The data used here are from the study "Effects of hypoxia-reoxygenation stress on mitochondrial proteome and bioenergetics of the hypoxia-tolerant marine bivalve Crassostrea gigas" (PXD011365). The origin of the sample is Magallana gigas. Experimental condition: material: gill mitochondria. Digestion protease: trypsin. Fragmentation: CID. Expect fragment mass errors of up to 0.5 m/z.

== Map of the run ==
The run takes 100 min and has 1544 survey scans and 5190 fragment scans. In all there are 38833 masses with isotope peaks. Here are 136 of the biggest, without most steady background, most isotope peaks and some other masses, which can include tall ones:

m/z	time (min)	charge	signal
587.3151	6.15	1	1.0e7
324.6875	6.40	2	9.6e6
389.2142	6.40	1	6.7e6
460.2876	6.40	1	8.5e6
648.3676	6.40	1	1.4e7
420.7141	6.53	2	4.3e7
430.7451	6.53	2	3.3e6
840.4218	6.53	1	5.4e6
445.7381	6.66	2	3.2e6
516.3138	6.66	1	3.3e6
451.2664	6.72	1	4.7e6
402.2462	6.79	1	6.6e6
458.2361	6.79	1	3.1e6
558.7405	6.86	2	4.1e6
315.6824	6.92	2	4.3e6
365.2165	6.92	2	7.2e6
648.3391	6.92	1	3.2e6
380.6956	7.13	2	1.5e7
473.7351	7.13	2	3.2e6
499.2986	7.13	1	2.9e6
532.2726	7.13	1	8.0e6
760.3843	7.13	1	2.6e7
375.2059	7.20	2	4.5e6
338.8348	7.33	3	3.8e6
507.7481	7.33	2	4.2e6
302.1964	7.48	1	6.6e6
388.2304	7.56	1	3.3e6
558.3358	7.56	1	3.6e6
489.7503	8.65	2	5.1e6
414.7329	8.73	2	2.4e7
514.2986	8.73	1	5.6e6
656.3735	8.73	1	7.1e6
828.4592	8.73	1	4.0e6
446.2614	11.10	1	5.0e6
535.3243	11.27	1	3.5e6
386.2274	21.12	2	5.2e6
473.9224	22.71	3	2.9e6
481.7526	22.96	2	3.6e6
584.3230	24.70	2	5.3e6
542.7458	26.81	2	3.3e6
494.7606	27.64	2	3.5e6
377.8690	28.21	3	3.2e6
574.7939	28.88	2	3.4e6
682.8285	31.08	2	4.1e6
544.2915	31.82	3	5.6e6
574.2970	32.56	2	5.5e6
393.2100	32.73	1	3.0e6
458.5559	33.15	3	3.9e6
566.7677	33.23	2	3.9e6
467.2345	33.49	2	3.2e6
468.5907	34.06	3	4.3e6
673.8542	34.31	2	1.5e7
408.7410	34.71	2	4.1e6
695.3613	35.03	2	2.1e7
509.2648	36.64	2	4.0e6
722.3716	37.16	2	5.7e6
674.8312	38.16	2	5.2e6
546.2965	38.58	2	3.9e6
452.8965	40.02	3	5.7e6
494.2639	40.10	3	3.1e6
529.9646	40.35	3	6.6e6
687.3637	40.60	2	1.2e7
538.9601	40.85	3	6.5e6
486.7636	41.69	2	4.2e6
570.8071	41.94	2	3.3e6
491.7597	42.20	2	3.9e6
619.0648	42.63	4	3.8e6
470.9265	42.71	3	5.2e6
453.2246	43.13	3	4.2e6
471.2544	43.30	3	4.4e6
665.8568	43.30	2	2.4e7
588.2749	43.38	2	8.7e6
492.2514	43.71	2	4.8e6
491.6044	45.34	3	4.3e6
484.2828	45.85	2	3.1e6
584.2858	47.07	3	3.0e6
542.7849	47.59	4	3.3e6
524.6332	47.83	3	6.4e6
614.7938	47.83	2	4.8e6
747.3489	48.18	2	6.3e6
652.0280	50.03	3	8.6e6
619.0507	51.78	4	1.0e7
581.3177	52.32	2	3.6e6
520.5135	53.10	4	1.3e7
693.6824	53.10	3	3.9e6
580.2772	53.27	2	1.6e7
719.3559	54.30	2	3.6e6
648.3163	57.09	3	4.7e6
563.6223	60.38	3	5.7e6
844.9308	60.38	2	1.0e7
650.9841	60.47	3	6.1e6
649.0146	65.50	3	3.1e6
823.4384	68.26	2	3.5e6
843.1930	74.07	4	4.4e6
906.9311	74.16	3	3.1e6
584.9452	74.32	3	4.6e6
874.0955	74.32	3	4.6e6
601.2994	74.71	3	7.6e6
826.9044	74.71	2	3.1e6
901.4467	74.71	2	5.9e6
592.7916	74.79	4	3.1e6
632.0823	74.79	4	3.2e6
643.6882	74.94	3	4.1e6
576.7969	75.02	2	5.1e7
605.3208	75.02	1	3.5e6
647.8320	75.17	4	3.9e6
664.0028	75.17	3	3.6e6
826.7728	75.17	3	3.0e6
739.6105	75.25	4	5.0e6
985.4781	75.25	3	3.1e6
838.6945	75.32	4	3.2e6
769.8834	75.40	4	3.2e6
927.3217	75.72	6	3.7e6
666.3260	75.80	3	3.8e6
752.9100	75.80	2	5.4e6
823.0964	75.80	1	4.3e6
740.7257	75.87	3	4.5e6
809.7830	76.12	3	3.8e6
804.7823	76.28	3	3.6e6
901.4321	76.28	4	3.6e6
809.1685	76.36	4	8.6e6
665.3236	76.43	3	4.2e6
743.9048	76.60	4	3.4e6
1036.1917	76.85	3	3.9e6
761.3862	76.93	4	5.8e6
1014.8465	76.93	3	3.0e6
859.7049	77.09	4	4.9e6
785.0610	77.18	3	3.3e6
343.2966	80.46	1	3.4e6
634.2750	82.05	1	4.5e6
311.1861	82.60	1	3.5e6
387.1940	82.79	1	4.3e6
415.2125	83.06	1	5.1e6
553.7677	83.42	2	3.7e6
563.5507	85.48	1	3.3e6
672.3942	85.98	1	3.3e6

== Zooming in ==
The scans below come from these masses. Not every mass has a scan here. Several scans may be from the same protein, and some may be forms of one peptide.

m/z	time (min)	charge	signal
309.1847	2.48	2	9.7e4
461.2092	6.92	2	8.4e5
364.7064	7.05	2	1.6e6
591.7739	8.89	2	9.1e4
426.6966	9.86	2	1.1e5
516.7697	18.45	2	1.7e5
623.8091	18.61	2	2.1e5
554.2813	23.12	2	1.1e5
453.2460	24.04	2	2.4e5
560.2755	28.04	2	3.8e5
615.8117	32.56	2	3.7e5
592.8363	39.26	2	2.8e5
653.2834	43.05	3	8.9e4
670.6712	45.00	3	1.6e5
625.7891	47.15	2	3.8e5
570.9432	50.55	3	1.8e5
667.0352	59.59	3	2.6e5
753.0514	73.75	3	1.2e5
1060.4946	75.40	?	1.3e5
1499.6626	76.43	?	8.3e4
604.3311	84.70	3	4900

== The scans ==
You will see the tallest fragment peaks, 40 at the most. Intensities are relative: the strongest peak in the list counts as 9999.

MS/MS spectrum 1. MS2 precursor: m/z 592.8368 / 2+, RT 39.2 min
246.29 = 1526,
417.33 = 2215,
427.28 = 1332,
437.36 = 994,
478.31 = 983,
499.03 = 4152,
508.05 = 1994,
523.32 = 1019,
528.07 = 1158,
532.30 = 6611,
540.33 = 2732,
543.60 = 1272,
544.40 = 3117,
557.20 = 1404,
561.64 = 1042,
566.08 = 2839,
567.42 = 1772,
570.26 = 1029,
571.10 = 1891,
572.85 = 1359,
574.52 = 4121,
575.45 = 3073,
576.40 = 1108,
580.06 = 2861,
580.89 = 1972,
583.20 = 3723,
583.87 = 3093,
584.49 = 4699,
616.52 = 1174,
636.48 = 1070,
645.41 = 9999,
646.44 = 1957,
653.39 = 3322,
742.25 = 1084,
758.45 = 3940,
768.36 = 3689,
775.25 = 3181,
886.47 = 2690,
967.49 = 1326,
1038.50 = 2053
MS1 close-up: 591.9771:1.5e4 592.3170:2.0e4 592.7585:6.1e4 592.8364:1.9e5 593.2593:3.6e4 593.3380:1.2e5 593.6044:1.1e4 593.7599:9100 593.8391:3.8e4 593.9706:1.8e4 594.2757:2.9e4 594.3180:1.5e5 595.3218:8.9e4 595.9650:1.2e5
Best match: LGQQLLDQAAK, probability 0.99
Protein: ubiquitinyl hydrolase 1 (A0A8W8IU25, Magallana gigas)
Assignments: y4 at 417.33; y5 at 532.30; y6 at 645.41; y7 at 758.45; y8 at 886.47; y9++ at 508.05; b4 at 427.28; b5 at 540.33; b6 at 653.39; b7 at 768.36; b9 at 967.49; b10 at 1038.50; b5-NH3 at 523.32; b6-NH3 at 636.48; precursor-H2O++ at 583.87; y6 isotope at 646.44

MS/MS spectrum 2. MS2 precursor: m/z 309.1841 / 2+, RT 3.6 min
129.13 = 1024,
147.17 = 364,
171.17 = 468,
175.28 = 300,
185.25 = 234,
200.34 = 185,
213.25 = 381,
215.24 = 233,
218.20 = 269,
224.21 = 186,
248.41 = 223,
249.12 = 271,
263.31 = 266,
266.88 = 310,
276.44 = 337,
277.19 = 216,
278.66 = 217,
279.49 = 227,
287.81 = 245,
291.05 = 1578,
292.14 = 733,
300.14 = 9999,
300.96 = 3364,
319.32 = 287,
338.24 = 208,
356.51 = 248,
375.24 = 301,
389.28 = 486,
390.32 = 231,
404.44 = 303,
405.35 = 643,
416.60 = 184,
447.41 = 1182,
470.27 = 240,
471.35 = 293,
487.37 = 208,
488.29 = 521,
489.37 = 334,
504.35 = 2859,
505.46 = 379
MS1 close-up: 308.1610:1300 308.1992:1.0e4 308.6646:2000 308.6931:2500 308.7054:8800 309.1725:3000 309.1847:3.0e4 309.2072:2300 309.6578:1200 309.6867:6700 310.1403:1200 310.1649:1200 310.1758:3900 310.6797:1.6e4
Best match: no reliable match

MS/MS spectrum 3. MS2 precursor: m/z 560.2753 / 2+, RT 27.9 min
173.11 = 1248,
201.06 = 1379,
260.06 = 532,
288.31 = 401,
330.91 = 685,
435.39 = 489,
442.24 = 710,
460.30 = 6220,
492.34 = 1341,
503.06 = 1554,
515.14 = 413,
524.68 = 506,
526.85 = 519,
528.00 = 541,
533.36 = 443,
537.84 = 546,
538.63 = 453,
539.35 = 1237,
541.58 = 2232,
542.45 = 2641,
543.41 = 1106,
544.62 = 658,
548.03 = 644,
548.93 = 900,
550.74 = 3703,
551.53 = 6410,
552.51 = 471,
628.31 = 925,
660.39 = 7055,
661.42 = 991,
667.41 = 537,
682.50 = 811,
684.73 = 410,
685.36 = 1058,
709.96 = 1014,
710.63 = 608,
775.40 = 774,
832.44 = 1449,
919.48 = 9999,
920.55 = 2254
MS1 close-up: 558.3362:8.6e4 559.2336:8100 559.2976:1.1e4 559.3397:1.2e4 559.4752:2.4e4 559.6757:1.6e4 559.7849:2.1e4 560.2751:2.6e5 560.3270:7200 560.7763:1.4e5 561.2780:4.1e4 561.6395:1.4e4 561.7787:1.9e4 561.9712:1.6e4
Best match: SISGDPAGPYR, probability 0.99
Protein: long-chain-fatty-acid--CoA ligase (A0A8W8IL50, Magallana gigas)
Assignments: y3 at 435.39; y4 at 492.34; y6 at 660.39; y6++ at 330.91; y7 at 775.40; y8 at 832.44; y9 at 919.48; b2 at 201.06; b3 at 288.31; b7 at 628.31; b8 at 685.36; b5-H2O at 442.24; b6-H2O at 539.35; b8-H2O at 667.41; a2 at 173.11; a3 at 260.06; b5 or y9++ at 460.30; precursor-H2O++ at 551.53; y6 isotope at 661.42; y9 isotope at 920.55

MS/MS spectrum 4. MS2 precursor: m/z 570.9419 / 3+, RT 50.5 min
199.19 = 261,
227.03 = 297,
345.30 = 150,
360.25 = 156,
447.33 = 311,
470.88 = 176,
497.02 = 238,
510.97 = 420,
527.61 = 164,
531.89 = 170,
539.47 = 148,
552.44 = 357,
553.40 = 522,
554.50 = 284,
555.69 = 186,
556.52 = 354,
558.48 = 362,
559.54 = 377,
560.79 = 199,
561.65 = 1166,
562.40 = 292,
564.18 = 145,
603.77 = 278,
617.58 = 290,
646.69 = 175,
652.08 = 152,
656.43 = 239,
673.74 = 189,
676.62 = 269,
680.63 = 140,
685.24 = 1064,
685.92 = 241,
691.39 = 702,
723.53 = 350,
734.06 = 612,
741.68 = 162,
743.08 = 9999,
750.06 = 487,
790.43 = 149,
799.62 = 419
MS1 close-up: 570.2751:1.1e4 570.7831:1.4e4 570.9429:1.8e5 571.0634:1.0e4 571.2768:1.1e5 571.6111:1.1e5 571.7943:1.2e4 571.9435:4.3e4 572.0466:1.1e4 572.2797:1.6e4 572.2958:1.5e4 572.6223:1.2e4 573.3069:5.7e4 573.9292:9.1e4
Best match: LIDYERMVDESGQR, probability 0.99
Protein: Saccharopine dehydrogenase (NAD(+), L-glutamate-forming) (A0A8W8LL21, Magallana gigas)
Assignments: y4 at 447.33; y6 at 691.39; y10++ at 603.77; y11++ at 685.24; y12++ at 743.08; y13++ at 799.62; b8++ at 510.97; a2 at 199.19

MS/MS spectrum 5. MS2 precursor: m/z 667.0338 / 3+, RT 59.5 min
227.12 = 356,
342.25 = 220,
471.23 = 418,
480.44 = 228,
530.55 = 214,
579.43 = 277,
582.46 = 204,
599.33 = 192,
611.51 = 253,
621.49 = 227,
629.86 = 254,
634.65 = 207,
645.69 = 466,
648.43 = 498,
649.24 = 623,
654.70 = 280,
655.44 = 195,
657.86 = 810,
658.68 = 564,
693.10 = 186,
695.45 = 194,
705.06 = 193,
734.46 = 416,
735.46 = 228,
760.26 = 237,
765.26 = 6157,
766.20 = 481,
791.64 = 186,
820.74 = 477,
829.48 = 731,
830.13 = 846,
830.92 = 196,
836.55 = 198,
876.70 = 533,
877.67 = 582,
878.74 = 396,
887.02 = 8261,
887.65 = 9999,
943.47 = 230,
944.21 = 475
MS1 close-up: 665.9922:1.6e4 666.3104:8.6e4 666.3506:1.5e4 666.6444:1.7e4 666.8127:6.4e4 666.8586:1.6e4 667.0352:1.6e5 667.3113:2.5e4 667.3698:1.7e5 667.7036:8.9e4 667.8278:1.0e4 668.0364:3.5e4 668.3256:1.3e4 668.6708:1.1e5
Best match: IIDEPPQELKGSLVSFAR, probability 0.99
Protein: Uncharacterized protein (A0A8W8M7A8, Magallana gigas)
Assignments: y4 at 480.44; y5 at 579.43; y14++ at 765.26; y15++ at 829.48; y16++ at 887.02; y17++ at 943.47; b2 at 227.12; b3 at 342.25; b4 at 471.23; b10++ at 582.46; b16++ at 877.67

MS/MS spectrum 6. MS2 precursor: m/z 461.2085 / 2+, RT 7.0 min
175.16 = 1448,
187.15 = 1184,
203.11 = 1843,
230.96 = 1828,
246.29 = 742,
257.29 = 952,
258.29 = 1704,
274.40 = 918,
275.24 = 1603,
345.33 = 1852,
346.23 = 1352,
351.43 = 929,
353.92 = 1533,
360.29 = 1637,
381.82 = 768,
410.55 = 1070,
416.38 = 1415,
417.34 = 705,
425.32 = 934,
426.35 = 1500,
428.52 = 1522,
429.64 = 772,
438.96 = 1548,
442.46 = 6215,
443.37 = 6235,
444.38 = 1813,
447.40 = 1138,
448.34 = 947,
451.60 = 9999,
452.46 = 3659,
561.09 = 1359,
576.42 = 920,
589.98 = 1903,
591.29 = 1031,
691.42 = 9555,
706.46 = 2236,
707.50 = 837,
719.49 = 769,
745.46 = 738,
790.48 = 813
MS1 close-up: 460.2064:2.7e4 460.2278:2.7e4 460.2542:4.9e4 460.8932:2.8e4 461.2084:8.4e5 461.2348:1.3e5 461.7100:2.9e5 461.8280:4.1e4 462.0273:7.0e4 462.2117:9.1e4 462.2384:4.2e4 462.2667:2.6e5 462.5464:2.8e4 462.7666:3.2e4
Best match: MVDESGQR, probability 0.99
Protein: Saccharopine dehydrogenase (NAD(+), L-glutamate-forming) (A0A8W8LL21, Magallana gigas)
Assignments: y1 at 175.16; y3 at 360.29; y4 at 447.40; y5 at 576.42; y6 at 691.42; y7 at 790.48; b3 at 346.23; a2 at 203.11; a6 at 591.29; a7 at 719.49

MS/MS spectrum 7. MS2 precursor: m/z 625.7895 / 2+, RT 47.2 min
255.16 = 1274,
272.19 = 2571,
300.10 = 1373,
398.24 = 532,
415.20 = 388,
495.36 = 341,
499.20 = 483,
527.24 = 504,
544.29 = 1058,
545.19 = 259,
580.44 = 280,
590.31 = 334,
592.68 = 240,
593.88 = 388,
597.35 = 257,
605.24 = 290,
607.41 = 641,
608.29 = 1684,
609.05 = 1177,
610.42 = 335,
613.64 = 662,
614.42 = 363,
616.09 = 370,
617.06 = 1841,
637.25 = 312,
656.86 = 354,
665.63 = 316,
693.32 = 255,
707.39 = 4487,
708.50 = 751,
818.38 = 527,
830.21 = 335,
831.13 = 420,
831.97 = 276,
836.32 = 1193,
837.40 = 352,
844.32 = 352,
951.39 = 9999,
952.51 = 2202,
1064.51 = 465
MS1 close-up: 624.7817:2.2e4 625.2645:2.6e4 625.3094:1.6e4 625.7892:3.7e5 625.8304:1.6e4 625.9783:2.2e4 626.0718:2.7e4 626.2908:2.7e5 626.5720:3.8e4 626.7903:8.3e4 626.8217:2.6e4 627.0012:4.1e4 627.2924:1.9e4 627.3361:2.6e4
Best match: WIDEPDNSFK, probability 0.99
Protein: Macrophage mannose receptor 1 (A0A8W8K803, Magallana gigas)
Assignments: y4 at 495.36; y5 at 610.42; y6 at 707.39; y7 at 836.32; y8 at 951.39; y9 at 1064.51; b2 at 300.10; b3 at 415.20; b4 at 544.29; y7-H2O at 818.38; a2 at 272.19; precursor-H2O++ at 617.06; b4 isotope at 545.19; y6 isotope at 708.50; y7 isotope at 837.40; y8 isotope at 952.51

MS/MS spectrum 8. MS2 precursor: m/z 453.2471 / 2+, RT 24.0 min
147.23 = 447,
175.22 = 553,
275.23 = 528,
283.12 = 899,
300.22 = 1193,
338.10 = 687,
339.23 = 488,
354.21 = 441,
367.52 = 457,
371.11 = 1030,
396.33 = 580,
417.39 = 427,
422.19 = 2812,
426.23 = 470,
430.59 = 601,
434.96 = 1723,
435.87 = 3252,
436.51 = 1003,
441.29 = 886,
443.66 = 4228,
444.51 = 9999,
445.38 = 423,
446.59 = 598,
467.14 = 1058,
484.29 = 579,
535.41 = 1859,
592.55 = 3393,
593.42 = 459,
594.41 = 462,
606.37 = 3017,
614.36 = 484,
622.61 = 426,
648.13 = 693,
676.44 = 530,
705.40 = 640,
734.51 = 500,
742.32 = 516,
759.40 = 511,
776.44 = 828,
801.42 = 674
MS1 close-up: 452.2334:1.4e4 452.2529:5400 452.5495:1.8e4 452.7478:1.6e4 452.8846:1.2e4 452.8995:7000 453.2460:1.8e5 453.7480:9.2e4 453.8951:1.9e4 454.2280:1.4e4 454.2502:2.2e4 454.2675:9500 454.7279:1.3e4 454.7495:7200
Best match: NGQALFQK, probability 0.99
Protein: Trifunctional enzyme subunit alpha, mitochondrial (CGI_10023439, K1QSX8, Magallana gigas)
Assignments: y1 at 147.23; y2 at 275.23; y3 at 422.19; y4 at 535.41; y5 at 606.37; y6 at 734.51; y7++ at 396.33; b3 at 300.22; b4 at 371.11; b5 at 484.29; b7 at 759.40; b3-NH3 at 283.12; b4-NH3 at 354.21; b5-NH3 at 467.14; b6-NH3 at 614.36; b7-NH3 at 742.32; precursor-H2O++ at 444.51

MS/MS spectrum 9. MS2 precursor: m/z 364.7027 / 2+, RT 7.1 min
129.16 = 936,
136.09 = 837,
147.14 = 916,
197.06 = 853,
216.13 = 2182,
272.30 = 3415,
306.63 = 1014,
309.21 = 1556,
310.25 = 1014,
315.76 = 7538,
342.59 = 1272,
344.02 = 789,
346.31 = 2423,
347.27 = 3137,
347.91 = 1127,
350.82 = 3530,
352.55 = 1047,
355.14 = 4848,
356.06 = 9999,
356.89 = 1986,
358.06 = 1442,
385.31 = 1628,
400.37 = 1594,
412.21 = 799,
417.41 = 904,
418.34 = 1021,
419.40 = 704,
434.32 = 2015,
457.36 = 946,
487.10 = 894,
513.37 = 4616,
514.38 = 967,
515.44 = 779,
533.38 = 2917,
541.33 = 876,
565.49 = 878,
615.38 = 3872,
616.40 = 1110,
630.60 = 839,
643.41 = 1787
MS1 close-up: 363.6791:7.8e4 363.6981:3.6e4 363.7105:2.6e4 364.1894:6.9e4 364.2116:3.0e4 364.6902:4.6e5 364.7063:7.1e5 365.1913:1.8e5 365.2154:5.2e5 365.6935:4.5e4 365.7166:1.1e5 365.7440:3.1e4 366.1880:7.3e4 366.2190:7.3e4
Best match: unknown

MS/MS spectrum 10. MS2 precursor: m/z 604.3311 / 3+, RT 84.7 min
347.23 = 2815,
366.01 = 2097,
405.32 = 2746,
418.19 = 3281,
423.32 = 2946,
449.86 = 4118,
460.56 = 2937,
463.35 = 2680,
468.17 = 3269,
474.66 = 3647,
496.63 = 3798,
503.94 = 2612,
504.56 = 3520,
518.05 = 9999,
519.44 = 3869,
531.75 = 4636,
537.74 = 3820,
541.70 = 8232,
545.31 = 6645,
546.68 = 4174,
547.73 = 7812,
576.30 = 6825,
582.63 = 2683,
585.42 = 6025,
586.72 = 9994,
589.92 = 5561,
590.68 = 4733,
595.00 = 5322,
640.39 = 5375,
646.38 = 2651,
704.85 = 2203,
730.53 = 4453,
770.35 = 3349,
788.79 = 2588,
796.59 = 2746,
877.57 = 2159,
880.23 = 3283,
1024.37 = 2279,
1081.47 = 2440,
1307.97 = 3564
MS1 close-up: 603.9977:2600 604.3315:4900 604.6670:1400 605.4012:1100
Best match: no reliable match

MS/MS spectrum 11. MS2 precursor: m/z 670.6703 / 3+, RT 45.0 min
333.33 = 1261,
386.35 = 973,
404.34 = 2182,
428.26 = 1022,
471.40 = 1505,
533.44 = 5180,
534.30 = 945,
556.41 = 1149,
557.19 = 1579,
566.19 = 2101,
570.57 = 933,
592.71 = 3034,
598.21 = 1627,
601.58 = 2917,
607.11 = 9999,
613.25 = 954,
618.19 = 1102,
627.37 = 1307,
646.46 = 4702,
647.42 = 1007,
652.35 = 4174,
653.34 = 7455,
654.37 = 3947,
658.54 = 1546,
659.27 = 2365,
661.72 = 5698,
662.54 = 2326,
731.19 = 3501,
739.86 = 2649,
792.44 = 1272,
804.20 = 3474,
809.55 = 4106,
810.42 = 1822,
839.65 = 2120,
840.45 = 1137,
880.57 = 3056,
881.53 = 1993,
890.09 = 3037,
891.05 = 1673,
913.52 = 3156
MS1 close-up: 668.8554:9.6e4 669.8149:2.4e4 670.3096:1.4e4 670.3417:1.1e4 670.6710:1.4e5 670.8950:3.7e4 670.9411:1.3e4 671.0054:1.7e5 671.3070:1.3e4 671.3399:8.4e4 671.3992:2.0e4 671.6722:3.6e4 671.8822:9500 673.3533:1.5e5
Best match: TGPSKPLDGNYAYIEATGR, probability 0.90
Protein: Metalloendopeptidase (CGI_10025876, K1QWK6, Magallana gigas)
Assignments: y3 at 333.33; y4 at 404.34; y5 at 533.44; y6 at 646.46; y7 at 809.55; y8 at 880.57; y17+++ at 618.19; b5 at 471.40; b11++ at 566.19; b12++ at 601.58; b15++ at 804.20; b16++ at 839.65; b17++ at 890.09; y4-H2O at 386.35; y7-NH3 at 792.44; y10-H2O++ at 570.57; y5 isotope at 534.30; y6 isotope at 647.42; y7 isotope at 810.42; y8 isotope at 881.53

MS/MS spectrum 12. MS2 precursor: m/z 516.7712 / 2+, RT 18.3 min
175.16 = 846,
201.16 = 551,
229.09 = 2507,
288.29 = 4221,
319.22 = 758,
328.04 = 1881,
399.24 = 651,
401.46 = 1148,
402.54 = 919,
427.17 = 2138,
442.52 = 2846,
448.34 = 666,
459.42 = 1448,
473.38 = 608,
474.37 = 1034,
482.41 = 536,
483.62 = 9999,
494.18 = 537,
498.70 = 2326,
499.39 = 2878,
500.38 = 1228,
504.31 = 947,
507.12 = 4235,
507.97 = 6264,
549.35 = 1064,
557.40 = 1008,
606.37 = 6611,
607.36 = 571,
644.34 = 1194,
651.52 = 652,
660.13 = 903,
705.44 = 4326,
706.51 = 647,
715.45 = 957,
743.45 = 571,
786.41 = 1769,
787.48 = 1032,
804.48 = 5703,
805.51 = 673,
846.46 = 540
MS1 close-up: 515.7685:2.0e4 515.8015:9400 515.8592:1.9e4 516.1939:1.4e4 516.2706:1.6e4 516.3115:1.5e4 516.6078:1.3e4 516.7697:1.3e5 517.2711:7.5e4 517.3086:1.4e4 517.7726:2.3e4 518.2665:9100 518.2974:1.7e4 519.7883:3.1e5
Best match: VEVVGTEGSR, probability 0.99
Protein: Uncharacterized protein (A0A8W8M7A8, Magallana gigas)
Assignments: y1 at 175.16; y3 at 319.22; y4 at 448.34; y5 at 549.35; y6 at 606.37; y7 at 705.44; y8 at 804.48; b2 at 229.09; b4 at 427.17; y8-H2O at 786.41; a2 at 201.16; a4 at 399.24; a6 at 557.40; a8 at 743.45; precursor-H2O++ at 507.97; y6 isotope at 607.36; y7 isotope at 706.51; y8 isotope at 805.51

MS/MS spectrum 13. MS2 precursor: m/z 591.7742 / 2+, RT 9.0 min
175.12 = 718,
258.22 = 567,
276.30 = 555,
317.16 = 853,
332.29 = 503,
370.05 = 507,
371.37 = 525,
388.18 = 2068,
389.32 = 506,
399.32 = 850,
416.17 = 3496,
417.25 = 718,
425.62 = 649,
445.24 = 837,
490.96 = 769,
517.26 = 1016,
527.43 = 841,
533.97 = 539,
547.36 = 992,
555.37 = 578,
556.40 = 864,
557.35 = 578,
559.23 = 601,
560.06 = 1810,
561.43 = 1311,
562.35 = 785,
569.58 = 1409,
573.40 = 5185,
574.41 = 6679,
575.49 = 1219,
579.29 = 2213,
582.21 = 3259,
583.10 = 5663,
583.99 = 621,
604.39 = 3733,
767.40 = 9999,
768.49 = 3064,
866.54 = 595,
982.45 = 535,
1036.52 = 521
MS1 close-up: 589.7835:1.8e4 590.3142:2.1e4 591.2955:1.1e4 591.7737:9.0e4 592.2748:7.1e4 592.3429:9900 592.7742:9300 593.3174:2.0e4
Best match: SDNVYSNAGQK, probability 0.99
Protein: Uncharacterized protein (A0A8W8LCL5, Magallana gigas)
Assignments: y3 at 332.29; y5 at 517.26; y6 at 604.39; y7 at 767.40; y8 at 866.54; y9++ at 490.96; b3 at 317.16; b4 at 416.17; b5 at 579.29; b10 at 1036.52; y2-NH3 at 258.22; b4-NH3 at 399.32; a2 at 175.12; a4 at 388.18; precursor-H2O++ at 583.10; b4 isotope at 417.25; y7 isotope at 768.49

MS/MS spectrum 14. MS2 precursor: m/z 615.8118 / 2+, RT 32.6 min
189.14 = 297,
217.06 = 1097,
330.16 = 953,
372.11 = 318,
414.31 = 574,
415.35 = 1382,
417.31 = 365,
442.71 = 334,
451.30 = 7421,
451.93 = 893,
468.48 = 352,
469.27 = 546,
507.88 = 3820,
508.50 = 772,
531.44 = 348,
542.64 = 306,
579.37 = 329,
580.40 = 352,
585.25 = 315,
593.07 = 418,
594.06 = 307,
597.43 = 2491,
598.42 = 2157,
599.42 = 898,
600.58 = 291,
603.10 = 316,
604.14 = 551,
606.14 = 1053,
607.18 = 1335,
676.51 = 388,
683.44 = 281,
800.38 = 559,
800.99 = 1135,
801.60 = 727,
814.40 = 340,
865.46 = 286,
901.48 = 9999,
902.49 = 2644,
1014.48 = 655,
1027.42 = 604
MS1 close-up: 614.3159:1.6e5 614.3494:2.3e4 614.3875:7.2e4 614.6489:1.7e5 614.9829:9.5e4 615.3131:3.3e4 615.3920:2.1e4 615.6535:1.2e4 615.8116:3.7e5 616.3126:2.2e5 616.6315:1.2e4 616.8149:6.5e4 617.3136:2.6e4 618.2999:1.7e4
Best match: SEIPQQMNVGK, probability 0.99
Protein: Galectin domain-containing protein (A0A8W8I6M7, Magallana gigas)
Assignments: y4 at 417.31; y6 at 676.51; y8 at 901.48; y8++ at 451.30; y9 at 1014.48; y9++ at 507.88; b2 at 217.06; b3 at 330.16; b6 at 683.44; b7 at 814.40; b9 at 1027.42; a2 at 189.14; y8 isotope at 902.49

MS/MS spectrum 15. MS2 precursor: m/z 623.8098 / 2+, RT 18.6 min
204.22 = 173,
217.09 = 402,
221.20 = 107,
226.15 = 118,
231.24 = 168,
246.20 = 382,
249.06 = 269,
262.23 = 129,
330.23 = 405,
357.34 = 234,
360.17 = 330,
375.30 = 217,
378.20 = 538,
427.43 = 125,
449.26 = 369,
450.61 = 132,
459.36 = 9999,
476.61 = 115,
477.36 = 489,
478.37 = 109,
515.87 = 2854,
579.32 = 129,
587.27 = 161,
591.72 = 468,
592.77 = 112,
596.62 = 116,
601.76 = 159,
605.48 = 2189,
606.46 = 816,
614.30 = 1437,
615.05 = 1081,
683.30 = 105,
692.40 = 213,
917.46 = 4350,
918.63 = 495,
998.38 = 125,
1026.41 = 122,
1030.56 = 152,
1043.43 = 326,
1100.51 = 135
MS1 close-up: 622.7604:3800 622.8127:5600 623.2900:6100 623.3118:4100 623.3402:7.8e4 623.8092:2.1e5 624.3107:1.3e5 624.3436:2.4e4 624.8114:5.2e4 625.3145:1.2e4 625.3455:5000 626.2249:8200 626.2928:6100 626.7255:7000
Compared with scan 14, the neutral mass is about 16.00 Da heavier. Shared peaks include scan 14's b2 and b3. Moved by the same mass, divided by the ion's charge: that scan's b9 to 1043.43, y6 to 692.40, y8 to 917.46, y8++ to 459.36, y9++ to 515.87.
Best match: SEIPQQM(+15.99)NVGK, probability 0.99
Protein: Galectin domain-containing protein (A0A8W8I6M7, Magallana gigas)
Assignments: y6 at 692.40; y8 at 917.46; y8++ at 459.36; y9++ at 515.87; b2 at 217.09; b3 at 330.23; b9 at 1043.43; b10 at 1100.51; y8 isotope at 918.63

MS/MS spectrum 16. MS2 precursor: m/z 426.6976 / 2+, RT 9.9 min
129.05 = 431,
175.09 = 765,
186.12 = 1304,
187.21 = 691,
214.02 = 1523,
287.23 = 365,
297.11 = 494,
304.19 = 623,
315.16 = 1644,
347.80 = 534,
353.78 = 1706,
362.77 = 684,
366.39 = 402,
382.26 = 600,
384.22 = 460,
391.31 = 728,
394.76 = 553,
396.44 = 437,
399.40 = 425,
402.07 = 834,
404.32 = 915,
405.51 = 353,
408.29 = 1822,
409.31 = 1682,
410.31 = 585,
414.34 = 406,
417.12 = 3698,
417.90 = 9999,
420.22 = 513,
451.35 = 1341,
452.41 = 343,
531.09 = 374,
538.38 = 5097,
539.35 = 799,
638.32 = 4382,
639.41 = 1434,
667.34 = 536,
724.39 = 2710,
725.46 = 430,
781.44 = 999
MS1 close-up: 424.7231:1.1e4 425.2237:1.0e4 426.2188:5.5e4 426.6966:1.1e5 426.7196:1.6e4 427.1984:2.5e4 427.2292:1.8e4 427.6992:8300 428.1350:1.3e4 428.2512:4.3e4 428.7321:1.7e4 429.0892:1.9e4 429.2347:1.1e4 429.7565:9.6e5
Best match: AGGESFER, probability 0.99
Protein: Basement membrane-specific heparan sulfate proteoglycan core protein (CGI_10025660, K1R6E6, Magallana gigas)
Assignments: y1 at 175.09; y2 at 304.19; y3 at 451.35; y4 at 538.38; y5 at 667.34; y6 at 724.39; y6++ at 362.77; y7 at 781.44; y7++ at 391.31; b2 at 129.05; b3 at 186.12; b4 at 315.16; b5 at 402.07; y6-H2O++ at 353.78; b4-H2O at 297.11; b5-H2O at 384.22; precursor-H2O++ at 417.90; y3 isotope at 452.41; y4 isotope at 539.35; y6 isotope at 725.46

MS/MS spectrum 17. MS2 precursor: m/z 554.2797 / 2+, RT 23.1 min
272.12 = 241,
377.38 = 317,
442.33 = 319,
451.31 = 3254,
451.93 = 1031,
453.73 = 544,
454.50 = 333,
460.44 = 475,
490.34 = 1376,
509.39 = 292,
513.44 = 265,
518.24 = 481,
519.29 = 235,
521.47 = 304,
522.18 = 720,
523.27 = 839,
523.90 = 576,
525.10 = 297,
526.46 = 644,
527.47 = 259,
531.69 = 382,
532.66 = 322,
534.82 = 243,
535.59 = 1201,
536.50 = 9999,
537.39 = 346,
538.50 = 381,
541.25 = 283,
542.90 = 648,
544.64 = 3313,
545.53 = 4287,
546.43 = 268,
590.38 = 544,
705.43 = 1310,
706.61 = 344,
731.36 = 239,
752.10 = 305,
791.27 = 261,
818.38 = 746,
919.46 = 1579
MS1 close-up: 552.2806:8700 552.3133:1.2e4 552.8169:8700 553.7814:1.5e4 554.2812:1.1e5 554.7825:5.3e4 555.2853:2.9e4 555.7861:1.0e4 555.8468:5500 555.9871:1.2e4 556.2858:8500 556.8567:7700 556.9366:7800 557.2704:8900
Best match: TSTLDNVTEK, probability 0.99
Protein: Solute carrier family 15 member 4 (A0A8W8KC78, Magallana gigas)
Assignments: y5 at 590.38; y6 at 705.43; y7 at 818.38; y8 at 919.46; b5 at 518.24; b7 at 731.36; y8-H2O++ at 451.31; b3-H2O at 272.12; a5 at 490.34; precursor-H2O++ at 545.53; y6 isotope at 706.61

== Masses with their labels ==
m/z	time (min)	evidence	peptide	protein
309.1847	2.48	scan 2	not assigned	-
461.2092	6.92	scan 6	MVDESGQR	Saccharopine dehydrogenase (NAD(+), L-glutamate-forming) (A0A8W8LL21)
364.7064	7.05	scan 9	not assigned	-
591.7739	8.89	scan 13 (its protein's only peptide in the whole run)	SDNVYSNAGQK	Uncharacterized protein (A0A8W8LCL5) (rests on one peptide)
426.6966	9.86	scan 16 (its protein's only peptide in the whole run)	AGGESFER	Basement membrane-specific heparan sulfate proteoglycan core protein (K1R6E6) (rests on one peptide)
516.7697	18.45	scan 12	VEVVGTEGSR	Uncharacterized protein (A0A8W8M7A8)
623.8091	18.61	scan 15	SEIPQQM(+15.99)NVGK	Galectin domain-containing protein (A0A8W8I6M7)
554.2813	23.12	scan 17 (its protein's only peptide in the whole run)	TSTLDNVTEK	Solute carrier family 15 member 4 (A0A8W8KC78) (rests on one peptide)
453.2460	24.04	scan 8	NGQALFQK	Trifunctional enzyme subunit alpha, mitochondrial (K1QSX8)
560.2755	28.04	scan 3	SISGDPAGPYR	long-chain-fatty-acid--CoA ligase (A0A8W8IL50)
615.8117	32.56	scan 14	SEIPQQMNVGK	Galectin domain-containing protein (A0A8W8I6M7)
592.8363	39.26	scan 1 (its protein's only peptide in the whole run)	LGQQLLDQAAK	ubiquitinyl hydrolase 1 (A0A8W8IU25) (rests on one peptide)
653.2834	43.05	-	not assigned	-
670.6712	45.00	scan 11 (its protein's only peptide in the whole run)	TGPSKPLDGNYAYIEATGR	Metalloendopeptidase (K1QWK6) (rests on one peptide)
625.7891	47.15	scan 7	WIDEPDNSFK	Macrophage mannose receptor 1 (A0A8W8K803)
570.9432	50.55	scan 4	LIDYERMVDESGQR	Saccharopine dehydrogenase (NAD(+), L-glutamate-forming) (A0A8W8LL21)
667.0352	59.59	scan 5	IIDEPPQELKGSLVSFAR	Uncharacterized protein (A0A8W8M7A8)
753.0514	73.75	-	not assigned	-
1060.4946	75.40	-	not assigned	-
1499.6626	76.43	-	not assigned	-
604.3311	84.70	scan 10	not assigned	-

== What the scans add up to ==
- Scans 4 and 6: 2 peptides of Saccharopine dehydrogenase (NAD(+), L-glutamate-forming) (A0A8W8LL21, Magallana gigas). These scans cover residues 179-192 of its 973 residues.
- Scans 5 and 12: 2 peptides of Uncharacterized protein (A0A8W8M7A8, Magallana gigas). These scans cover residues 1295-1312 and 1477-1486 of its 2028 residues.